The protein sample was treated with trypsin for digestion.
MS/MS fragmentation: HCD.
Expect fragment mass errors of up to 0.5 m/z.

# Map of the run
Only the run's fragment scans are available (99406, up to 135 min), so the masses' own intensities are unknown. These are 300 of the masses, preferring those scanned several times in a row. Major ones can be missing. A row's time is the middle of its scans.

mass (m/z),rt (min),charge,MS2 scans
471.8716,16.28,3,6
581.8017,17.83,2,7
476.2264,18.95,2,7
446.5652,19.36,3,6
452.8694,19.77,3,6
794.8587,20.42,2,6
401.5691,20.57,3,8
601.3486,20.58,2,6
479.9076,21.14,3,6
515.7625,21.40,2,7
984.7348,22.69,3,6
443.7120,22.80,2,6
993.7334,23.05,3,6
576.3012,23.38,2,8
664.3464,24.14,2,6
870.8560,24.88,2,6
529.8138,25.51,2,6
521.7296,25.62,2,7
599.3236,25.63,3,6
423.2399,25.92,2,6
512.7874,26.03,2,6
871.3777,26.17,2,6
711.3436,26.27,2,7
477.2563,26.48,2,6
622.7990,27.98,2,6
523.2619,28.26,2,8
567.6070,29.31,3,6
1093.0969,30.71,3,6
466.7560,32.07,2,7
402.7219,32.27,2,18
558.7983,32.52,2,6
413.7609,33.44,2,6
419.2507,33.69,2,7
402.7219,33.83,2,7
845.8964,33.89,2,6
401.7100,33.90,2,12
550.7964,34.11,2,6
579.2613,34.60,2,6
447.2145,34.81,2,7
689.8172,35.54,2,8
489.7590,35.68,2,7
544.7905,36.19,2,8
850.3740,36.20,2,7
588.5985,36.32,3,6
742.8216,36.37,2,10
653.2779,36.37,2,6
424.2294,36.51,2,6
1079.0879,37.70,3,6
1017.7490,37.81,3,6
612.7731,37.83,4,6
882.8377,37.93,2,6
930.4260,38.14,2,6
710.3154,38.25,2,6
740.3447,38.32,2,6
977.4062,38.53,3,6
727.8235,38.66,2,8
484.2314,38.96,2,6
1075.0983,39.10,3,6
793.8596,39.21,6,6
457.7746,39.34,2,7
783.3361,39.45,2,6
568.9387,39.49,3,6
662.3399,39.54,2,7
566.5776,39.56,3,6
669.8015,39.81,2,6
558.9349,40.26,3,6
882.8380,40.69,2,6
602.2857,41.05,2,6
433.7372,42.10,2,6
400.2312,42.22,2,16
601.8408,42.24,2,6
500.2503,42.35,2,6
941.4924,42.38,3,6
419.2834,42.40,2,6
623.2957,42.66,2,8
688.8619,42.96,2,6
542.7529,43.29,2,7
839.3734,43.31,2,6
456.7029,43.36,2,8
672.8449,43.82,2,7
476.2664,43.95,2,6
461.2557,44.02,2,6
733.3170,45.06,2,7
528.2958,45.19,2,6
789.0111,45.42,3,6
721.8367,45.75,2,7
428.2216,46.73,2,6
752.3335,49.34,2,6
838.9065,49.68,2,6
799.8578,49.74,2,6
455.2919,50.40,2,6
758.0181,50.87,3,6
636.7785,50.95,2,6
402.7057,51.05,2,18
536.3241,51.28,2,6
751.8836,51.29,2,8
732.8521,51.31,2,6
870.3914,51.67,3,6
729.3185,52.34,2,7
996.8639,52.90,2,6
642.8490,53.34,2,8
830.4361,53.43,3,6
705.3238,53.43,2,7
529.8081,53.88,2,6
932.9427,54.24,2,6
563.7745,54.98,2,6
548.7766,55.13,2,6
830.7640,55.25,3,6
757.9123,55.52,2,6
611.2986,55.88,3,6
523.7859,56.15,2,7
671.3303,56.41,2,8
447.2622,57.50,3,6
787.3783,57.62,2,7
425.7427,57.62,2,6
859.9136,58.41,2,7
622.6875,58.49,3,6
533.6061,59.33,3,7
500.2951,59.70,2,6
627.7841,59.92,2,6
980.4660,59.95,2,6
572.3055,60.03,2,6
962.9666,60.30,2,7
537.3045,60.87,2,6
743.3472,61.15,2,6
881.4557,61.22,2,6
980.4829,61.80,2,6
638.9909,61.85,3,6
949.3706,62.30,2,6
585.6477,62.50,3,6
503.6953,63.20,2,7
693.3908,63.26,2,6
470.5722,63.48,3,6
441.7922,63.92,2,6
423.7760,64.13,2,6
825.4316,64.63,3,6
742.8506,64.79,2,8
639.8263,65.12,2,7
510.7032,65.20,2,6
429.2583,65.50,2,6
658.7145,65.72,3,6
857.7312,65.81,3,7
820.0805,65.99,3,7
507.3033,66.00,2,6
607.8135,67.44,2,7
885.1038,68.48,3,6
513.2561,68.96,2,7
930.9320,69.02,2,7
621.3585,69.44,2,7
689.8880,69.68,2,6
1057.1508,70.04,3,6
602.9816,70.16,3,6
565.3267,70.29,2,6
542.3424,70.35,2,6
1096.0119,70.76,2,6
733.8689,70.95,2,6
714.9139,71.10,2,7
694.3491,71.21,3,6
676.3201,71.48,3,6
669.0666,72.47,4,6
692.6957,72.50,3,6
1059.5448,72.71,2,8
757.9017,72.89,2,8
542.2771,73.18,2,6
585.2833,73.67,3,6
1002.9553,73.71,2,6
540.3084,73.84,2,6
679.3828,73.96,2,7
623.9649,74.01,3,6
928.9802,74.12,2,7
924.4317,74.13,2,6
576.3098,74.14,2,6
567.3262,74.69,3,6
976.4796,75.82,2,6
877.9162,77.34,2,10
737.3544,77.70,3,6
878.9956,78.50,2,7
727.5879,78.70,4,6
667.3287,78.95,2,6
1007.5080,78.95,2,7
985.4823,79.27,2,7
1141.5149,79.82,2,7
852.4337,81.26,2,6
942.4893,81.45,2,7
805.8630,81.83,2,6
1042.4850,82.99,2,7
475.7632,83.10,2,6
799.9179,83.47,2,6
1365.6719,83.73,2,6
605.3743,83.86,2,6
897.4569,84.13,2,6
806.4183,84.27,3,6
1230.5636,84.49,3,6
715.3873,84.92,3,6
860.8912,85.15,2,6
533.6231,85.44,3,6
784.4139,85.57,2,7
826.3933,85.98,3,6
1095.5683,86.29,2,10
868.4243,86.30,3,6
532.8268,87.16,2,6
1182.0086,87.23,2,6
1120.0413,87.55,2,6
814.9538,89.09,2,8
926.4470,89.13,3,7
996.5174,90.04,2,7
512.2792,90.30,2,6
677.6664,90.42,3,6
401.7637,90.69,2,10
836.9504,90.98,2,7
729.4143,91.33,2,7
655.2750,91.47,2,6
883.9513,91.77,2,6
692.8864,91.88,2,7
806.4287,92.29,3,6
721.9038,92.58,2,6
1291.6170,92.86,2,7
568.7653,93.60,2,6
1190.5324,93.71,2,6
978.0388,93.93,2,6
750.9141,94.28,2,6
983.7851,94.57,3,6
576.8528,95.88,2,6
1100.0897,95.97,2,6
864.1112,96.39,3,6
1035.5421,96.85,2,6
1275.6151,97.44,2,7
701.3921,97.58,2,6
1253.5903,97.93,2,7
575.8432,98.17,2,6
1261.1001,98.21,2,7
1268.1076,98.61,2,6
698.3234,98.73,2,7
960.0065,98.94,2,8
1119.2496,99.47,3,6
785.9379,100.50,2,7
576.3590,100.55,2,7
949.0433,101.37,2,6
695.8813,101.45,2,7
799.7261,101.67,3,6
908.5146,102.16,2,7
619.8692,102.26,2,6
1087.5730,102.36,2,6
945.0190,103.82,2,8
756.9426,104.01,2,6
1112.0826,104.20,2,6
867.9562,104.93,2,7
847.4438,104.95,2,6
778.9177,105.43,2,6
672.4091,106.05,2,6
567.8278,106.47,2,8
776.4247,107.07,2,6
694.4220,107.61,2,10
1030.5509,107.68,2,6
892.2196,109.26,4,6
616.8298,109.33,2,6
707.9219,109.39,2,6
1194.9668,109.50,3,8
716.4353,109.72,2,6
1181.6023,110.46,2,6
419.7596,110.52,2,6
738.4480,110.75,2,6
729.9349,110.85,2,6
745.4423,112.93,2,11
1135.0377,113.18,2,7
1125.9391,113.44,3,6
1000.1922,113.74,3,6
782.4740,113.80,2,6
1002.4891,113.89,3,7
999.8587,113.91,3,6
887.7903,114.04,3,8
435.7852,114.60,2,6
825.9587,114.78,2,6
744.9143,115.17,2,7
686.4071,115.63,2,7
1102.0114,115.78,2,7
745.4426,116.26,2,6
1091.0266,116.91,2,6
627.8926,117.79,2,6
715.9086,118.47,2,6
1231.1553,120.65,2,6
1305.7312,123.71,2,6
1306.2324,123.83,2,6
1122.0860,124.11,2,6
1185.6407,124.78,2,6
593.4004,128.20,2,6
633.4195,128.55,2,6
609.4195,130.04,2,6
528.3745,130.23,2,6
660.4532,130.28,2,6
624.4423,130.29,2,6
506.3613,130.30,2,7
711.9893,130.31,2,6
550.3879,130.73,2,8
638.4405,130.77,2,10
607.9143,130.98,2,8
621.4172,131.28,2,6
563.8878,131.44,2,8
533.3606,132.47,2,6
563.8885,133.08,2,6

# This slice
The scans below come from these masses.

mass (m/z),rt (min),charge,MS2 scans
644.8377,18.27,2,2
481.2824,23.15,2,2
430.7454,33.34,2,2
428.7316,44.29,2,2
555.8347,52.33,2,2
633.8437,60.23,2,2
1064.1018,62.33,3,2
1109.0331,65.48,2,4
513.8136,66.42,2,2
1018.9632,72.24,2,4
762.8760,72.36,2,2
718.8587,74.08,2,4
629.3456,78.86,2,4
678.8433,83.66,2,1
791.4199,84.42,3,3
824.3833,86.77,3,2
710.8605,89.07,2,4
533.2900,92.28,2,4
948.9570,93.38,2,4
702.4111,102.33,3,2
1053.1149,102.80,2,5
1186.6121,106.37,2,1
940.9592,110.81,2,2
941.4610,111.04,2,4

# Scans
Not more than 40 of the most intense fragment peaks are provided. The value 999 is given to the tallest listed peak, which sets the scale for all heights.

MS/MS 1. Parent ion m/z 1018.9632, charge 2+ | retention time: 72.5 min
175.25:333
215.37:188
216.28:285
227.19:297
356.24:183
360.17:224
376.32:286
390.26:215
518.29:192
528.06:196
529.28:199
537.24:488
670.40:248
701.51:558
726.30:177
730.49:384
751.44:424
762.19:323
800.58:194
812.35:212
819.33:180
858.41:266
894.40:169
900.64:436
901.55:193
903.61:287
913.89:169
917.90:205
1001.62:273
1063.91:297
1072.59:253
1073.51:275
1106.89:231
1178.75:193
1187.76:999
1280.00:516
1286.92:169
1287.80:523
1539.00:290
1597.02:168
Proposed peptides:
1. LTPEYFVDADGQPNEGER (0.90)
Peak assignments: 175.25 -> y1, 215.37 -> b2, 528.06 -> y10-H2O++, 701.51 -> y6, 751.44 -> b6, 812.35 -> y7-NH3, 1001.62 -> y9, 1072.59 -> y10, 1187.76 -> y11, 1286.92 -> y12, 1597.02 -> y14

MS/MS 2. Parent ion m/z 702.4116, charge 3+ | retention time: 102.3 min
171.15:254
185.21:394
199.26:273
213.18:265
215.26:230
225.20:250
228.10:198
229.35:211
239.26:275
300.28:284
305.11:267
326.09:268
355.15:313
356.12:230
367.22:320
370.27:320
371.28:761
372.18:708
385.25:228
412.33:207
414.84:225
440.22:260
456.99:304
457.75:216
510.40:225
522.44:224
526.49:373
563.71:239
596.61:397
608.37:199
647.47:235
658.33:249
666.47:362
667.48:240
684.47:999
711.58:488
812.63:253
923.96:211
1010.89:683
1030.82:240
Proposed peptides:
1. IVLLVQDDQAPTTPLLQIK (0.90)
Peak assignments: 185.21 -> a2, 213.18 -> b2, 370.27 -> y3-H2O, 510.40 -> a5, 647.47 -> b12++, 666.47 -> b6, 711.58 -> y6, 812.63 -> y7, 923.96 -> b17++, 1010.89 -> y9

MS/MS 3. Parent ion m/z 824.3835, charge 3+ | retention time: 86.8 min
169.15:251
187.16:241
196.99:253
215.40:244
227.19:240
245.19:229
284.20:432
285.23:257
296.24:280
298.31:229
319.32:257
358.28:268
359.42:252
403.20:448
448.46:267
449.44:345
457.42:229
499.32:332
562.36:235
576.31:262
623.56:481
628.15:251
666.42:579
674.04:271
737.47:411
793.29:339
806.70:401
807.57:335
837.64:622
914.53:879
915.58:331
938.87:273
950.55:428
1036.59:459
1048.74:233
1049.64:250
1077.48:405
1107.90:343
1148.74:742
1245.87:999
Proposed peptides:
1. RDNLGAGTEYASEADALAAFDEGK (0.90)
Peak assignments: 187.16 -> y2-NH3, 298.31 -> y5++, 358.28 -> a3, 448.46 -> y4, 499.32 -> b4, 666.42 -> y6, 674.04 -> b13-H2O++, 737.47 -> y7, 914.53 -> b9, 915.58 -> b9 13C, 938.87 -> b19++, 1036.59 -> y10, 1049.64 -> a10, 1077.48 -> b10, 1148.74 -> b11

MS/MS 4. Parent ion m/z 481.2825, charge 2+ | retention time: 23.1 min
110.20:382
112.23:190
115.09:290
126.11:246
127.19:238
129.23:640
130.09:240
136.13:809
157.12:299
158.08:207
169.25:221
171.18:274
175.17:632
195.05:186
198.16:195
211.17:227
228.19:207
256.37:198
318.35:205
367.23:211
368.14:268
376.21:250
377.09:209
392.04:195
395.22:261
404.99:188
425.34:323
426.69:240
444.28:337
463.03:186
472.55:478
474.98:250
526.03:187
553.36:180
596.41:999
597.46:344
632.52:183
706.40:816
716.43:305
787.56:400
Proposed peptides:
1. RVPVTYAR (0.95)
Peak assignments: 129.23 -> a1, 136.13 -> imm Y, 157.12 -> y1-H2O, 175.17 -> y1, 228.19 -> a2 or y2-H2O, 256.37 -> b2, 472.55 -> precursor-H2O++, 553.36 -> b5, 706.40 -> y6, 716.43 -> b6, 787.56 -> b7

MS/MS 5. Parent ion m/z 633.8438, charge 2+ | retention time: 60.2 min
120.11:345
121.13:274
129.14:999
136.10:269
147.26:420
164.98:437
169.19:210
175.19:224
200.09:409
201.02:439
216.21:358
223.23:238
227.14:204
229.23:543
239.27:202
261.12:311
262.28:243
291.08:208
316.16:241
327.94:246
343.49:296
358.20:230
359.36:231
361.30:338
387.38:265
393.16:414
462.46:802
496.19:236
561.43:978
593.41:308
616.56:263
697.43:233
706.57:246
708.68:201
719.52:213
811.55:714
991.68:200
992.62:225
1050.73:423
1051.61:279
Proposed peptides:
1. DLGGLHIVGTER (0.99)
Peak assignments: 175.19 -> y1, 229.23 -> b2, 387.38 -> y3-H2O, 462.46 -> y4, 561.43 -> y5, 593.41 -> b6, 706.57 -> b7, 811.55 -> y7

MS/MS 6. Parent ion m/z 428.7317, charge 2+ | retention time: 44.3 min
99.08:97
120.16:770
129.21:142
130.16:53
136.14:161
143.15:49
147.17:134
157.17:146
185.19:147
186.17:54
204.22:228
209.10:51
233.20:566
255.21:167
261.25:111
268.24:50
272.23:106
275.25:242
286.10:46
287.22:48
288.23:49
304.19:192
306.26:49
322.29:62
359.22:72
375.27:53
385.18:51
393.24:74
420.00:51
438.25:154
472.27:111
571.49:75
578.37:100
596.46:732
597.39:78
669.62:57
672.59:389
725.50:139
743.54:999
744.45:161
Proposed peptides:
1. LFGTYAGK (0.99)
Peak assignments: 120.16 -> imm F, 129.21 -> y1-H2O, 136.14 -> imm Y, 147.17 -> y1, 204.22 -> y2, 233.20 -> a2, 261.25 -> b2, 275.25 -> y3, 420.00 -> precursor-H2O++, 438.25 -> y4, 578.37 -> y6-H2O, 596.46 -> y6, 597.39 -> y6 13C, 725.50 -> y7-H2O, 743.54 -> y7, 744.45 -> y7 13C

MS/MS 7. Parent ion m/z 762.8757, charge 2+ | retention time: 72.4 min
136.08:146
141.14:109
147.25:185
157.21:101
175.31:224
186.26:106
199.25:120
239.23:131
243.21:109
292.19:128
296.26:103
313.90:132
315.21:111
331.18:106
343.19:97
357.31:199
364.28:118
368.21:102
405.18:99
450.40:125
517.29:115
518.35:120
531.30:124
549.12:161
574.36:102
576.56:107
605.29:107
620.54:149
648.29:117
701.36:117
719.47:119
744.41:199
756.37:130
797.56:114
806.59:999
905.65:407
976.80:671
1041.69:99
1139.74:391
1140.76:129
Proposed peptides:
1. GEGAAYAVGEAVQFR (0.99)
Peak assignments: 157.21 -> y1-H2O, 175.31 -> y1, 315.21 -> b4, 450.40 -> y3, 531.30 -> b6-H2O, 620.54 -> y5, 719.47 -> b8, 806.59 -> y7, 905.65 -> y8, 976.80 -> y9, 1139.74 -> y10, 1140.76 -> y10 13C

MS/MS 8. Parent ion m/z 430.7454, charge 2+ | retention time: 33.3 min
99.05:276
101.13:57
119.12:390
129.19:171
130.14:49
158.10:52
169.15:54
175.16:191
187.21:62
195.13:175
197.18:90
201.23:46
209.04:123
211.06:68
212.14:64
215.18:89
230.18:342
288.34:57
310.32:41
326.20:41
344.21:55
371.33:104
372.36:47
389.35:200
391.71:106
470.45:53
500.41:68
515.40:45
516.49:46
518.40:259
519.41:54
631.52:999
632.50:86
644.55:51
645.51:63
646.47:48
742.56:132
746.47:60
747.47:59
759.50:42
Proposed peptides:
1. TQLETLR (0.99)
Peak assignments: 158.10 -> y1-NH3, 175.16 -> y1, 230.18 -> b2, 288.34 -> y2, 326.20 -> b3-NH3, 371.33 -> y3-H2O or y6-H2O++, 389.35 -> y3, 500.41 -> y4-H2O, 518.40 -> y4, 519.41 -> y4 13C, 631.52 -> y5, 632.50 -> y5 13C, 742.56 -> y6-NH3, 759.50 -> y6

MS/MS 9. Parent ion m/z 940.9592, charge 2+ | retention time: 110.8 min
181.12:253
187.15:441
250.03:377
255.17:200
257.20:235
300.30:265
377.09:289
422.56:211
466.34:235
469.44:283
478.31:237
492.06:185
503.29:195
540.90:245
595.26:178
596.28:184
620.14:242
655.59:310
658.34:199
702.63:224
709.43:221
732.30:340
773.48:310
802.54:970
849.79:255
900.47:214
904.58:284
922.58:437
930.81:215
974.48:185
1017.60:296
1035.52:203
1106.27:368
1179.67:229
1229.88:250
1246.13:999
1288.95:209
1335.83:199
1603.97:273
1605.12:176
Proposed peptides:
1. NYPFNPLWIMSQSGAR (0.90)
Peak assignments: 802.54 -> y14++, 849.79 -> y8, 1035.52 -> y9, 1246.13 -> y11, 1603.97 -> y14, 1605.12 -> y14 13C

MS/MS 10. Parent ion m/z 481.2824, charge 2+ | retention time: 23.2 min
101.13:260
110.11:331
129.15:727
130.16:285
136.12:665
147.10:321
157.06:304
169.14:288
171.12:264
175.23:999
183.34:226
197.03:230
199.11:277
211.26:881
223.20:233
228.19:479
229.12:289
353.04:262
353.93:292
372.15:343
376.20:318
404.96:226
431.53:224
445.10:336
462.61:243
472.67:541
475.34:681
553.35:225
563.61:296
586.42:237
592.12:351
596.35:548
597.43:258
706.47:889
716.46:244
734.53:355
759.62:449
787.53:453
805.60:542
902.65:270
The same precursor as scan 4 and at about the same time. The peaks in common include scan 4's b5, b6, b7, y1 and y6.
Proposed peptides:
1. RVPVTYAR (0.99)
Peak assignments: 129.15 -> a1, 136.12 -> imm Y, 157.06 -> y1-H2O, 175.23 -> y1, 228.19 -> a2 or y2-H2O, 353.93 -> y6++, 472.67 -> precursor-H2O++, 553.35 -> b5, 706.47 -> y6, 716.46 -> b6, 787.53 -> b7, 805.60 -> y7

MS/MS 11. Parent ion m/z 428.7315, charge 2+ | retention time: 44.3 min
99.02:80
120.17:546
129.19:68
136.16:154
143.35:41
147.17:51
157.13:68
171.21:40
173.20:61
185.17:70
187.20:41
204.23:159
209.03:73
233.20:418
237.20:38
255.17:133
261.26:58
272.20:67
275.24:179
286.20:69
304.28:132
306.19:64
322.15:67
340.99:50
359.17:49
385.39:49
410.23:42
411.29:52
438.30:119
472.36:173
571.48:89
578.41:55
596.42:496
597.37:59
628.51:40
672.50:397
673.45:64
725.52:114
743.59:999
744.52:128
Same precursor as scan 6 and at about the same time. Recurring here: scan 6's b2, y1, y2, y3, y4, y6 and y7.
Proposed peptides:
1. LFGTYAGK (0.99)
Peak assignments: 120.17 -> imm F, 129.19 -> y1-H2O, 136.16 -> imm Y, 147.17 -> y1, 187.20 -> y2-NH3, 204.23 -> y2, 233.20 -> a2, 261.26 -> b2, 275.24 -> y3, 438.30 -> y4, 578.41 -> y6-H2O, 596.42 -> y6, 597.37 -> y6 13C, 725.52 -> y7-H2O, 743.59 -> y7, 744.52 -> y7 13C

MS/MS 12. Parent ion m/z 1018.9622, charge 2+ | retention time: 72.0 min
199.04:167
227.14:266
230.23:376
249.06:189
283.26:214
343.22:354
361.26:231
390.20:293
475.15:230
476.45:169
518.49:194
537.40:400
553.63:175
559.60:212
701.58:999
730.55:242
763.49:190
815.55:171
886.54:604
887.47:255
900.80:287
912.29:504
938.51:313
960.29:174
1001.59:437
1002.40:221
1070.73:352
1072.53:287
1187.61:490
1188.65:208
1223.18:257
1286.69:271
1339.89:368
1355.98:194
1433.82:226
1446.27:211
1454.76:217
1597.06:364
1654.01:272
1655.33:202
Same precursor as scan 1. The peaks in common include that scan's y6, y9, y10, y11, y12 and y14.
Proposed peptides:
1. LTPEYFVDADGQPNEGER (0.99)
Peak assignments: 361.26 -> y3, 701.58 -> y6, 886.54 -> y8, 887.47 -> y8 13C, 912.29 -> y16++, 1001.59 -> y9, 1002.40 -> y9 13C, 1072.53 -> y10, 1187.61 -> y11, 1188.65 -> y11 13C, 1286.69 -> y12, 1433.82 -> b13 or y13, 1597.06 -> y14

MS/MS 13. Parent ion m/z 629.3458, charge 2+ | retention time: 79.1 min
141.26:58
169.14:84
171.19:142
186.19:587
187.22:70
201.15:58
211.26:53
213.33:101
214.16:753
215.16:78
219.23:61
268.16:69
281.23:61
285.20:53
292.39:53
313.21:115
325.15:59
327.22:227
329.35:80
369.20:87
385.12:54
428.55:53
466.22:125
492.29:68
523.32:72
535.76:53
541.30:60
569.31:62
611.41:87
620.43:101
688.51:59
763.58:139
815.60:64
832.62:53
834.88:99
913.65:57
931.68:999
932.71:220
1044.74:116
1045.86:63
Proposed peptides:
1. NVIPASLGDFPK (0.90)
Peak assignments: 186.19 -> a2, 214.16 -> b2, 327.22 -> b3, 466.22 -> y9++, 620.43 -> precursor-H2O++, 763.58 -> y7, 834.88 -> y8, 913.65 -> y9-H2O, 931.68 -> y9, 932.71 -> y9 13C, 1044.74 -> y10, 1045.86 -> y10 13C

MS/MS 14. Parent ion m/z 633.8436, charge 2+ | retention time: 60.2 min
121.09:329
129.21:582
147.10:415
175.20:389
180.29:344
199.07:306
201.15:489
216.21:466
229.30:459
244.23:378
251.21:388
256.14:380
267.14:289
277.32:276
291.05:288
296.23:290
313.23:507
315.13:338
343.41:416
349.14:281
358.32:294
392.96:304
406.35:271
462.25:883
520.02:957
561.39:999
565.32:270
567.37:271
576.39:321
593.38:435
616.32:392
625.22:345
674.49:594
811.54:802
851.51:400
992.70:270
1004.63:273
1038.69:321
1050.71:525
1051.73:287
The same precursor as scan 5 and at about the same time. Recurring here: that scan's b2, b6, y1, y4, y5 and y7.
Proposed peptides:
1. DLGGLHIVGTER (0.99)
Peak assignments: 175.20 -> y1, 201.15 -> a2, 229.30 -> b2, 406.35 -> y7++, 462.25 -> y4, 520.02 -> y10++, 561.39 -> y5, 565.32 -> a6, 567.37 -> y11-H2O++, 576.39 -> y11++, 593.38 -> b6, 625.22 -> precursor-H2O++, 674.49 -> y6, 811.54 -> y7, 1038.69 -> y10

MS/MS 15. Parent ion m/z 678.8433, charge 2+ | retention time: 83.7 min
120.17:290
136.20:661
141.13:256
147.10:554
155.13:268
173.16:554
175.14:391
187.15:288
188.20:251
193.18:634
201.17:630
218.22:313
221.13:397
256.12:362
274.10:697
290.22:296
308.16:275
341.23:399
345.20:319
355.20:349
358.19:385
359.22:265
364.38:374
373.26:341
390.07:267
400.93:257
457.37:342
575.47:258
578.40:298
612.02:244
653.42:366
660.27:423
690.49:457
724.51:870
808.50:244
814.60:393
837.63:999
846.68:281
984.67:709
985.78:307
Proposed peptides:
1. ASDVFLAVESYR (0.98)
Peak assignments: 120.17 -> imm F, 136.20 -> imm Y, 141.13 -> b2-H2O, 175.14 -> y1, 256.12 -> b3-H2O, 274.10 -> b3, 355.20 -> b4-H2O, 373.26 -> b4, 653.42 -> y5, 724.51 -> y6, 837.63 -> y7, 984.67 -> y8, 985.78 -> y8 13C

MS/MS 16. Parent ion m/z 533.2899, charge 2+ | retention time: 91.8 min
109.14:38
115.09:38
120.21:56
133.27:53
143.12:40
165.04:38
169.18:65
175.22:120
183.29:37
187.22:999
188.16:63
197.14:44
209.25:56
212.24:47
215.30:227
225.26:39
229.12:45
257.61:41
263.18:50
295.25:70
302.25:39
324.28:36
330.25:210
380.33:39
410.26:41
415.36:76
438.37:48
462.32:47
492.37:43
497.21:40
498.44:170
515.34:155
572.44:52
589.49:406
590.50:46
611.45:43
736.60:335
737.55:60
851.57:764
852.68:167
Proposed peptides:
1. TIDFPGFLR (0.99)
Peak assignments: 120.21 -> imm F, 175.22 -> y1, 187.22 -> a2, 215.30 -> b2, 295.25 -> y5++, 302.25 -> a3, 330.25 -> b3, 492.37 -> y4, 572.44 -> y5-NH3, 589.49 -> y5, 590.50 -> y5 13C, 736.60 -> y6, 737.55 -> y6 13C, 851.57 -> y7, 852.68 -> y7 13C

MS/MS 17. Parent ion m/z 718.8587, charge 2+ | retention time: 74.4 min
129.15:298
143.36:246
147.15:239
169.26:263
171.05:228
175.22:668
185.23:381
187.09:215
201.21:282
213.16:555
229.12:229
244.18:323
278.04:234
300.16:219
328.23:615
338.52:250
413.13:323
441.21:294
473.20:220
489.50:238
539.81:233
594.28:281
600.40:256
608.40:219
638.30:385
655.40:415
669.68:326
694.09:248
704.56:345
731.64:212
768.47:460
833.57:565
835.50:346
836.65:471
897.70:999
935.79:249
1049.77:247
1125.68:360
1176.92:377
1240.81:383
Proposed peptides:
1. VPDDLELM[+15.9949]AVYR (0.99)
Peak assignments: 169.26 -> a2, 175.22 -> y1, 338.52 -> y2, 655.40 -> y5, 669.68 -> y11++ or b6, 768.47 -> y6, 897.70 -> y7, 1125.68 -> y9, 1240.81 -> y10

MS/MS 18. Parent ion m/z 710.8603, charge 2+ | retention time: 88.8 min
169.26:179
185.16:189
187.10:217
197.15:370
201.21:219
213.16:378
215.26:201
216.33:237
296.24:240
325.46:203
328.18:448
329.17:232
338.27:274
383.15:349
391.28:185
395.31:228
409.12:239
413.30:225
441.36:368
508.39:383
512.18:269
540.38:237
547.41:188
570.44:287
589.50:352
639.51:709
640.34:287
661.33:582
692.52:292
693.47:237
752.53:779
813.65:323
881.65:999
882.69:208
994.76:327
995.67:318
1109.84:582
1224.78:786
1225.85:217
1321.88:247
Relative to scan 17, this peptide measures about 16.00 Da lighter. Recurring here: that scan's y2. Shifted by that mass: that scan's y5 to 639.51, y6 to 752.53, y7 to 881.65, y9 to 1109.84, y10 to 1224.78.
Proposed peptides:
1. VPDDLELMAVYR (0.99)
Peak assignments: 169.26 -> a2, 197.15 -> b2, 338.27 -> y2, 441.36 -> y7++, 508.39 -> y4, 540.38 -> b5, 639.51 -> y5, 640.34 -> y5 13C, 661.33 -> y11++, 752.53 -> y6, 881.65 -> y7, 882.69 -> y7 13C, 994.76 -> y8, 1109.84 -> y9, 1224.78 -> y10, 1225.85 -> y10 13C, 1321.88 -> y11

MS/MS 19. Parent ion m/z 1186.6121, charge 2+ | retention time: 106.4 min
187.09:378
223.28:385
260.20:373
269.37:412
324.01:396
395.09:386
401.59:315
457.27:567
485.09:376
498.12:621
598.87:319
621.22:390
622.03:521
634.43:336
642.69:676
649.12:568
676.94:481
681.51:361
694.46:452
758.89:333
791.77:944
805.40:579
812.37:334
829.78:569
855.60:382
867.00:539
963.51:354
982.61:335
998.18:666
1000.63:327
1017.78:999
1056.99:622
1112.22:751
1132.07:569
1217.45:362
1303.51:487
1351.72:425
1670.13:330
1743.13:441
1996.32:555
Proposed peptides:
1. ADSLNAGWNALQLPNGAGAVYLR as its M+1 isotope (0.55)
Peak assignments: 187.09 -> b2, 982.61 -> b10-H2O, 1000.63 -> b10, 1017.78 -> y10, 1743.13 -> y16

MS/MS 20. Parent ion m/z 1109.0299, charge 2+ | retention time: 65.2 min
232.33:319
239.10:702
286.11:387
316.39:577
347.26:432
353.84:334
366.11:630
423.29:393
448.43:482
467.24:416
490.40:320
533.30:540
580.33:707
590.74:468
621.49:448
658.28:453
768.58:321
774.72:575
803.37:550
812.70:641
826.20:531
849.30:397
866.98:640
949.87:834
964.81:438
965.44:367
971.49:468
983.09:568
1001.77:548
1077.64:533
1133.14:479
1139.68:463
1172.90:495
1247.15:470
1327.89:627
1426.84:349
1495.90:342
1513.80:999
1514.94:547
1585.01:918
Proposed peptides:
1. SGGNPYGASVTANGQPLLENDR (0.90)
Peak assignments: 316.39 -> b4, 533.30 -> y4, 1327.89 -> y12, 1426.84 -> y13, 1513.80 -> y14, 1514.94 -> y14 13C, 1585.01 -> y15

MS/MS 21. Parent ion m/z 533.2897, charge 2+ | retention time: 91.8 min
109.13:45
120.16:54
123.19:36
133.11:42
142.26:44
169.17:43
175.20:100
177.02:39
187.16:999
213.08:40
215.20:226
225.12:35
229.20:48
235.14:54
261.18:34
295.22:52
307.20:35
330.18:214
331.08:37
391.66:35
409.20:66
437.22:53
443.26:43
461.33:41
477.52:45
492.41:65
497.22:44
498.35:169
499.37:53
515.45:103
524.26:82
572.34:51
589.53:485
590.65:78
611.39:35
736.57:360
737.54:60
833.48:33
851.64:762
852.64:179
The same precursor as scan 16 and at about the same time. Recurring here: that scan's b2, b3, y1, y4, y5, y6 and y7.
Proposed peptides:
1. TIDFPGFLR (0.99)
Peak assignments: 120.16 -> imm F, 175.20 -> y1, 187.16 -> a2, 215.20 -> b2, 330.18 -> b3, 477.52 -> b4, 492.41 -> y4, 524.26 -> precursor-H2O++, 589.53 -> y5, 590.65 -> y5 13C, 736.57 -> y6, 737.54 -> y6 13C, 833.48 -> y7-H2O, 851.64 -> y7, 852.64 -> y7 13C

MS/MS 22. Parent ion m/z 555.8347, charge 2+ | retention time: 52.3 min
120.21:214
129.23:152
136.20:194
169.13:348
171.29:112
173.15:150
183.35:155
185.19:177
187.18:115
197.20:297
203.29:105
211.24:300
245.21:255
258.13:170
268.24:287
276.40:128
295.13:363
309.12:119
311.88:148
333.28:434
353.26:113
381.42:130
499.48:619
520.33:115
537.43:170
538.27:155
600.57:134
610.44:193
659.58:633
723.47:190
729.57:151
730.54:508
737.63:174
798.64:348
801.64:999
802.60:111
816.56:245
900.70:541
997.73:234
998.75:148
Proposed peptides:
1. IPVAAGSVGLAR (0.90)
Peak assignments: 183.35 -> a2, 211.24 -> b2, 381.42 -> b4, 499.48 -> y11++, 659.58 -> y7, 730.54 -> y8, 801.64 -> y9, 802.60 -> y9 13C, 900.70 -> y10, 997.73 -> y11, 998.75 -> y11 13C

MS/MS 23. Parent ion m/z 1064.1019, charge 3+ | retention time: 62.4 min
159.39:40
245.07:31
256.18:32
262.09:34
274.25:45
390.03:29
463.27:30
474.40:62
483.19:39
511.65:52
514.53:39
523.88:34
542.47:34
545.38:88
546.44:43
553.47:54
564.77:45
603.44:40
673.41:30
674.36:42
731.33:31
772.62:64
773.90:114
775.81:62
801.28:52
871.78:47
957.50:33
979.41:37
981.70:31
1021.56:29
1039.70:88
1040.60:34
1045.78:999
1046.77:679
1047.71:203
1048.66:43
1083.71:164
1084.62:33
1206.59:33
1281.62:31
Proposed peptides: none found

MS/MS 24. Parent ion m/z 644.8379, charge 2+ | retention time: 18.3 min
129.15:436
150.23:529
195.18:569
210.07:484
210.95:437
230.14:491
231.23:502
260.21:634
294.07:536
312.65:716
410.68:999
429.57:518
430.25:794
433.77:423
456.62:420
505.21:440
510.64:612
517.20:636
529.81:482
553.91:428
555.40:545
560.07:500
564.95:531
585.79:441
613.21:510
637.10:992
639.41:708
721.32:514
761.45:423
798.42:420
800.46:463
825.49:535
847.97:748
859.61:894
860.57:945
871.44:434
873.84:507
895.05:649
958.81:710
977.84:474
Proposed peptides:
1. KTTVTGIEM[+15.9949]HR (0.90)
Peak assignments: 859.61 -> y7, 958.81 -> y8, 977.84 -> b9

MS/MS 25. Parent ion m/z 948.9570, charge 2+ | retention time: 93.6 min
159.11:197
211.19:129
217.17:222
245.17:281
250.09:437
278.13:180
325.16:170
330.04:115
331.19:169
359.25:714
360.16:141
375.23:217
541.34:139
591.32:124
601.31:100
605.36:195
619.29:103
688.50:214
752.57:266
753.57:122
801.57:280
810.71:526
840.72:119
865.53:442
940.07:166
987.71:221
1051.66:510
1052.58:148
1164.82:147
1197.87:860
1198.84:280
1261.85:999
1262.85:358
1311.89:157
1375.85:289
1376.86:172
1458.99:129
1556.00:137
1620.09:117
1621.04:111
Compared with scan 9, the neutral mass is about 16.00 Da heavier. Moved by the same mass, divided by the ion's charge: scan 9's y8 to 865.53, y9 to 1051.66, y11 to 1261.85, y14 to 1620.09, y14++ to 810.71.
Proposed peptides:
1. NYPFNPLWIM[+15.9949]SQSGAR (0.99)
Peak assignments: 159.11 -> imm W, 250.09 -> a2, 278.13 -> b2, 375.23 -> b3, 605.36 -> y6, 619.29 -> b5-NH3, 688.50 -> y12++, 752.57 -> y7, 753.57 -> y7 13C, 801.57 -> y14-H2O++, 810.71 -> y14++, 865.53 -> y8, 940.07 -> precursor-H2O++, 1051.66 -> y9, 1052.58 -> y9 13C, 1164.82 -> y10, 1261.85 -> y11, 1262.85 -> y11 13C, 1375.85 -> y12, 1376.86 -> y12 13C, 1620.09 -> y14, 1621.04 -> y14 13C

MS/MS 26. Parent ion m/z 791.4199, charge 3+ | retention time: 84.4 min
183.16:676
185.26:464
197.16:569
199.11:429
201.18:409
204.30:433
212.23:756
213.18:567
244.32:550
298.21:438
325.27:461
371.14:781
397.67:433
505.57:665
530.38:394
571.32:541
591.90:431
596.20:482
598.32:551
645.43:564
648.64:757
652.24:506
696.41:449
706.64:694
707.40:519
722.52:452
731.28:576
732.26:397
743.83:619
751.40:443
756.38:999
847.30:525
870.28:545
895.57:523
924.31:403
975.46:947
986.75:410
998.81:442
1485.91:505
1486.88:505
Proposed peptides:
1. VPNIPLPGVPVGKDEDDNVELR (0.90)
Peak assignments: 197.16 -> b2, 571.32 -> b12++, 645.43 -> y11++, 731.28 -> b7, 743.83 -> y13++, 870.28 -> y16++, 975.46 -> y18++, 1485.91 -> y13, 1486.88 -> y13 13C

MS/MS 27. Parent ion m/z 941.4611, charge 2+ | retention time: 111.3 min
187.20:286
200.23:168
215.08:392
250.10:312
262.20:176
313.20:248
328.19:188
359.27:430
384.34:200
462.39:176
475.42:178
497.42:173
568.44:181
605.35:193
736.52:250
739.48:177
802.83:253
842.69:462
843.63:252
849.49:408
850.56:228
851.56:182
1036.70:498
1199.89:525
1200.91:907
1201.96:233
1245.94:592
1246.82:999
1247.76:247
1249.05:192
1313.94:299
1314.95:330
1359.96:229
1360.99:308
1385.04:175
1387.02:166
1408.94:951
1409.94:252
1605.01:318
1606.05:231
Proposed peptides:
1. NYPFNPLWIMSQSGAR as its M+1 isotope (0.90)
Peak assignments: 250.10 -> a2, 605.35 -> y6, 736.52 -> y7, 802.83 -> y14++, 849.49 -> y8, 850.56 -> y8 13C, 1245.94 -> y11, 1359.96 -> y12

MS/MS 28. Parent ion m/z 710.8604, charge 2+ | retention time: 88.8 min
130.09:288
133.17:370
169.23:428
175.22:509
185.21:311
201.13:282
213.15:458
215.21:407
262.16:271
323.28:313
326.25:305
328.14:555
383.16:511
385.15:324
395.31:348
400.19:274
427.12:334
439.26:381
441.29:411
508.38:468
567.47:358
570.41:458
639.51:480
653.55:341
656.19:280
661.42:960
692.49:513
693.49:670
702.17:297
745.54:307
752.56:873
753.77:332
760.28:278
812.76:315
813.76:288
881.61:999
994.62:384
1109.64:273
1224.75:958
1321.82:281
The same precursor as scan 18 and at about the same time. The peaks in common include that scan's y6, y7, y7++, y8, y9, y10, y11 and y11++.
Proposed peptides:
1. VPDDLELMAVYR (0.99)
Peak assignments: 169.23 -> a2, 175.22 -> y1, 441.29 -> y7++, 508.38 -> y4, 639.51 -> y5, 661.42 -> y11++, 702.17 -> precursor-H2O++, 752.56 -> y6, 881.61 -> y7, 994.62 -> y8, 1109.64 -> y9, 1224.75 -> y10, 1321.82 -> y11

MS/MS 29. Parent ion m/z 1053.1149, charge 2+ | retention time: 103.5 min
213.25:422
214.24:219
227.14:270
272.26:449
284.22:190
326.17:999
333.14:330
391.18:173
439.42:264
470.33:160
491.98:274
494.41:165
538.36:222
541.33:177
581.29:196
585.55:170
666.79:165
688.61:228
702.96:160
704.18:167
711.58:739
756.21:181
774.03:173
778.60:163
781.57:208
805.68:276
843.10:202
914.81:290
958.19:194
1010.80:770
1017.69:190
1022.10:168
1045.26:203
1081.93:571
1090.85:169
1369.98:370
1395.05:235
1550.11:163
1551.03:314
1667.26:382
The same neutral mass as scan 2, at another charge. Recurring here: that scan's b2, b6, y6 and y9.
Proposed peptides:
1. IVLLVQDDQAPTTPLLQIK (0.99)
Peak assignments: 213.25 -> b2, 326.17 -> b3, 439.42 -> b4, 538.36 -> b5, 541.33 -> y10++, 666.79 -> b6, 711.58 -> y6, 781.57 -> b7, 1010.80 -> y9, 1081.93 -> y10, 1395.05 -> b13, 1667.26 -> y15

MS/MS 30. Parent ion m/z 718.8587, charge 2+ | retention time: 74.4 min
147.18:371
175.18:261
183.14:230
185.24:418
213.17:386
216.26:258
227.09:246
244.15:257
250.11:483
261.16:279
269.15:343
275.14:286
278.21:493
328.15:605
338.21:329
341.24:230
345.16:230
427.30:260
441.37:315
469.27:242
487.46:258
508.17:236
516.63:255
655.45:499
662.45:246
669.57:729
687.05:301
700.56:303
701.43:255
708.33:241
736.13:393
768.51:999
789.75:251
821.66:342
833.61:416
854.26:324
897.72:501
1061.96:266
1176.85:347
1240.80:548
Same precursor as scan 17 and at about the same time. The peaks in common include that scan's y1, y2, y5, y6, y7 and y10.
Proposed peptides:
1. VPDDLELM[+15.9949]AVYR (0.99)
Peak assignments: 175.18 -> y1, 338.21 -> y2, 427.30 -> b4, 508.17 -> y4, 655.45 -> y5, 669.57 -> y11++ or b6, 768.51 -> y6, 897.72 -> y7, 1240.80 -> y10

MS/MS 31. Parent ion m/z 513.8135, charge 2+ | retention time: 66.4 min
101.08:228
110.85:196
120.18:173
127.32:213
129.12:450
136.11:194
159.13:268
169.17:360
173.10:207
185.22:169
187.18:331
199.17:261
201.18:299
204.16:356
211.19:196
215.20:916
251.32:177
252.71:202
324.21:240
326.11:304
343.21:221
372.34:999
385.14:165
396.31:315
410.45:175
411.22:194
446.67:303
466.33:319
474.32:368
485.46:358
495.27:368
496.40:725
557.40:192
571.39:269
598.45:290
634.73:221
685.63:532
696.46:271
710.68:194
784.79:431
Proposed peptides:
1. EIVSLLPAGK (0.99)
Peak assignments: 129.12 -> y1-H2O, 204.16 -> y2, 215.20 -> a2, 324.21 -> b3-H2O, 372.34 -> y4, 411.22 -> b4-H2O, 485.46 -> y5, 598.45 -> y6, 685.63 -> y7, 784.79 -> y8

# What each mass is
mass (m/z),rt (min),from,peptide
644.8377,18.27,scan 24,KTTVTGIEM[+15.9949]HR
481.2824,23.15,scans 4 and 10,RVPVTYAR
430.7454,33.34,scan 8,TQLETLR
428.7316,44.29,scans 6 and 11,LFGTYAGK
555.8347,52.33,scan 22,IPVAAGSVGLAR
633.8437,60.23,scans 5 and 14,DLGGLHIVGTER
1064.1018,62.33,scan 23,no label
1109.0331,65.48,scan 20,SGGNPYGASVTANGQPLLENDR
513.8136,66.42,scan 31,EIVSLLPAGK
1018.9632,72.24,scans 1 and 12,LTPEYFVDADGQPNEGER
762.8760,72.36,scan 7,GEGAAYAVGEAVQFR
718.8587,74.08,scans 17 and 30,VPDDLELM[+15.9949]AVYR
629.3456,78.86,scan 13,NVIPASLGDFPK
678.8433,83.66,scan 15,ASDVFLAVESYR
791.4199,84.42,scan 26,VPNIPLPGVPVGKDEDDNVELR
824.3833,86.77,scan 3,RDNLGAGTEYASEADALAAFDEGK
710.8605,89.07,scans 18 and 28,VPDDLELMAVYR
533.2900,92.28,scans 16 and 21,TIDFPGFLR
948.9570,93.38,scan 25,NYPFNPLWIM[+15.9949]SQSGAR
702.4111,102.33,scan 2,IVLLVQDDQAPTTPLLQIK
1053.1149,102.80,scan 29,IVLLVQDDQAPTTPLLQIK
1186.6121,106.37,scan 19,ADSLNAGWNALQLPNGAGAVYLR as its M+1 isotope (uncertain)
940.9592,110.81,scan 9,NYPFNPLWIMSQSGAR
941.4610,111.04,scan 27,NYPFNPLWIMSQSGAR as its M+1 isotope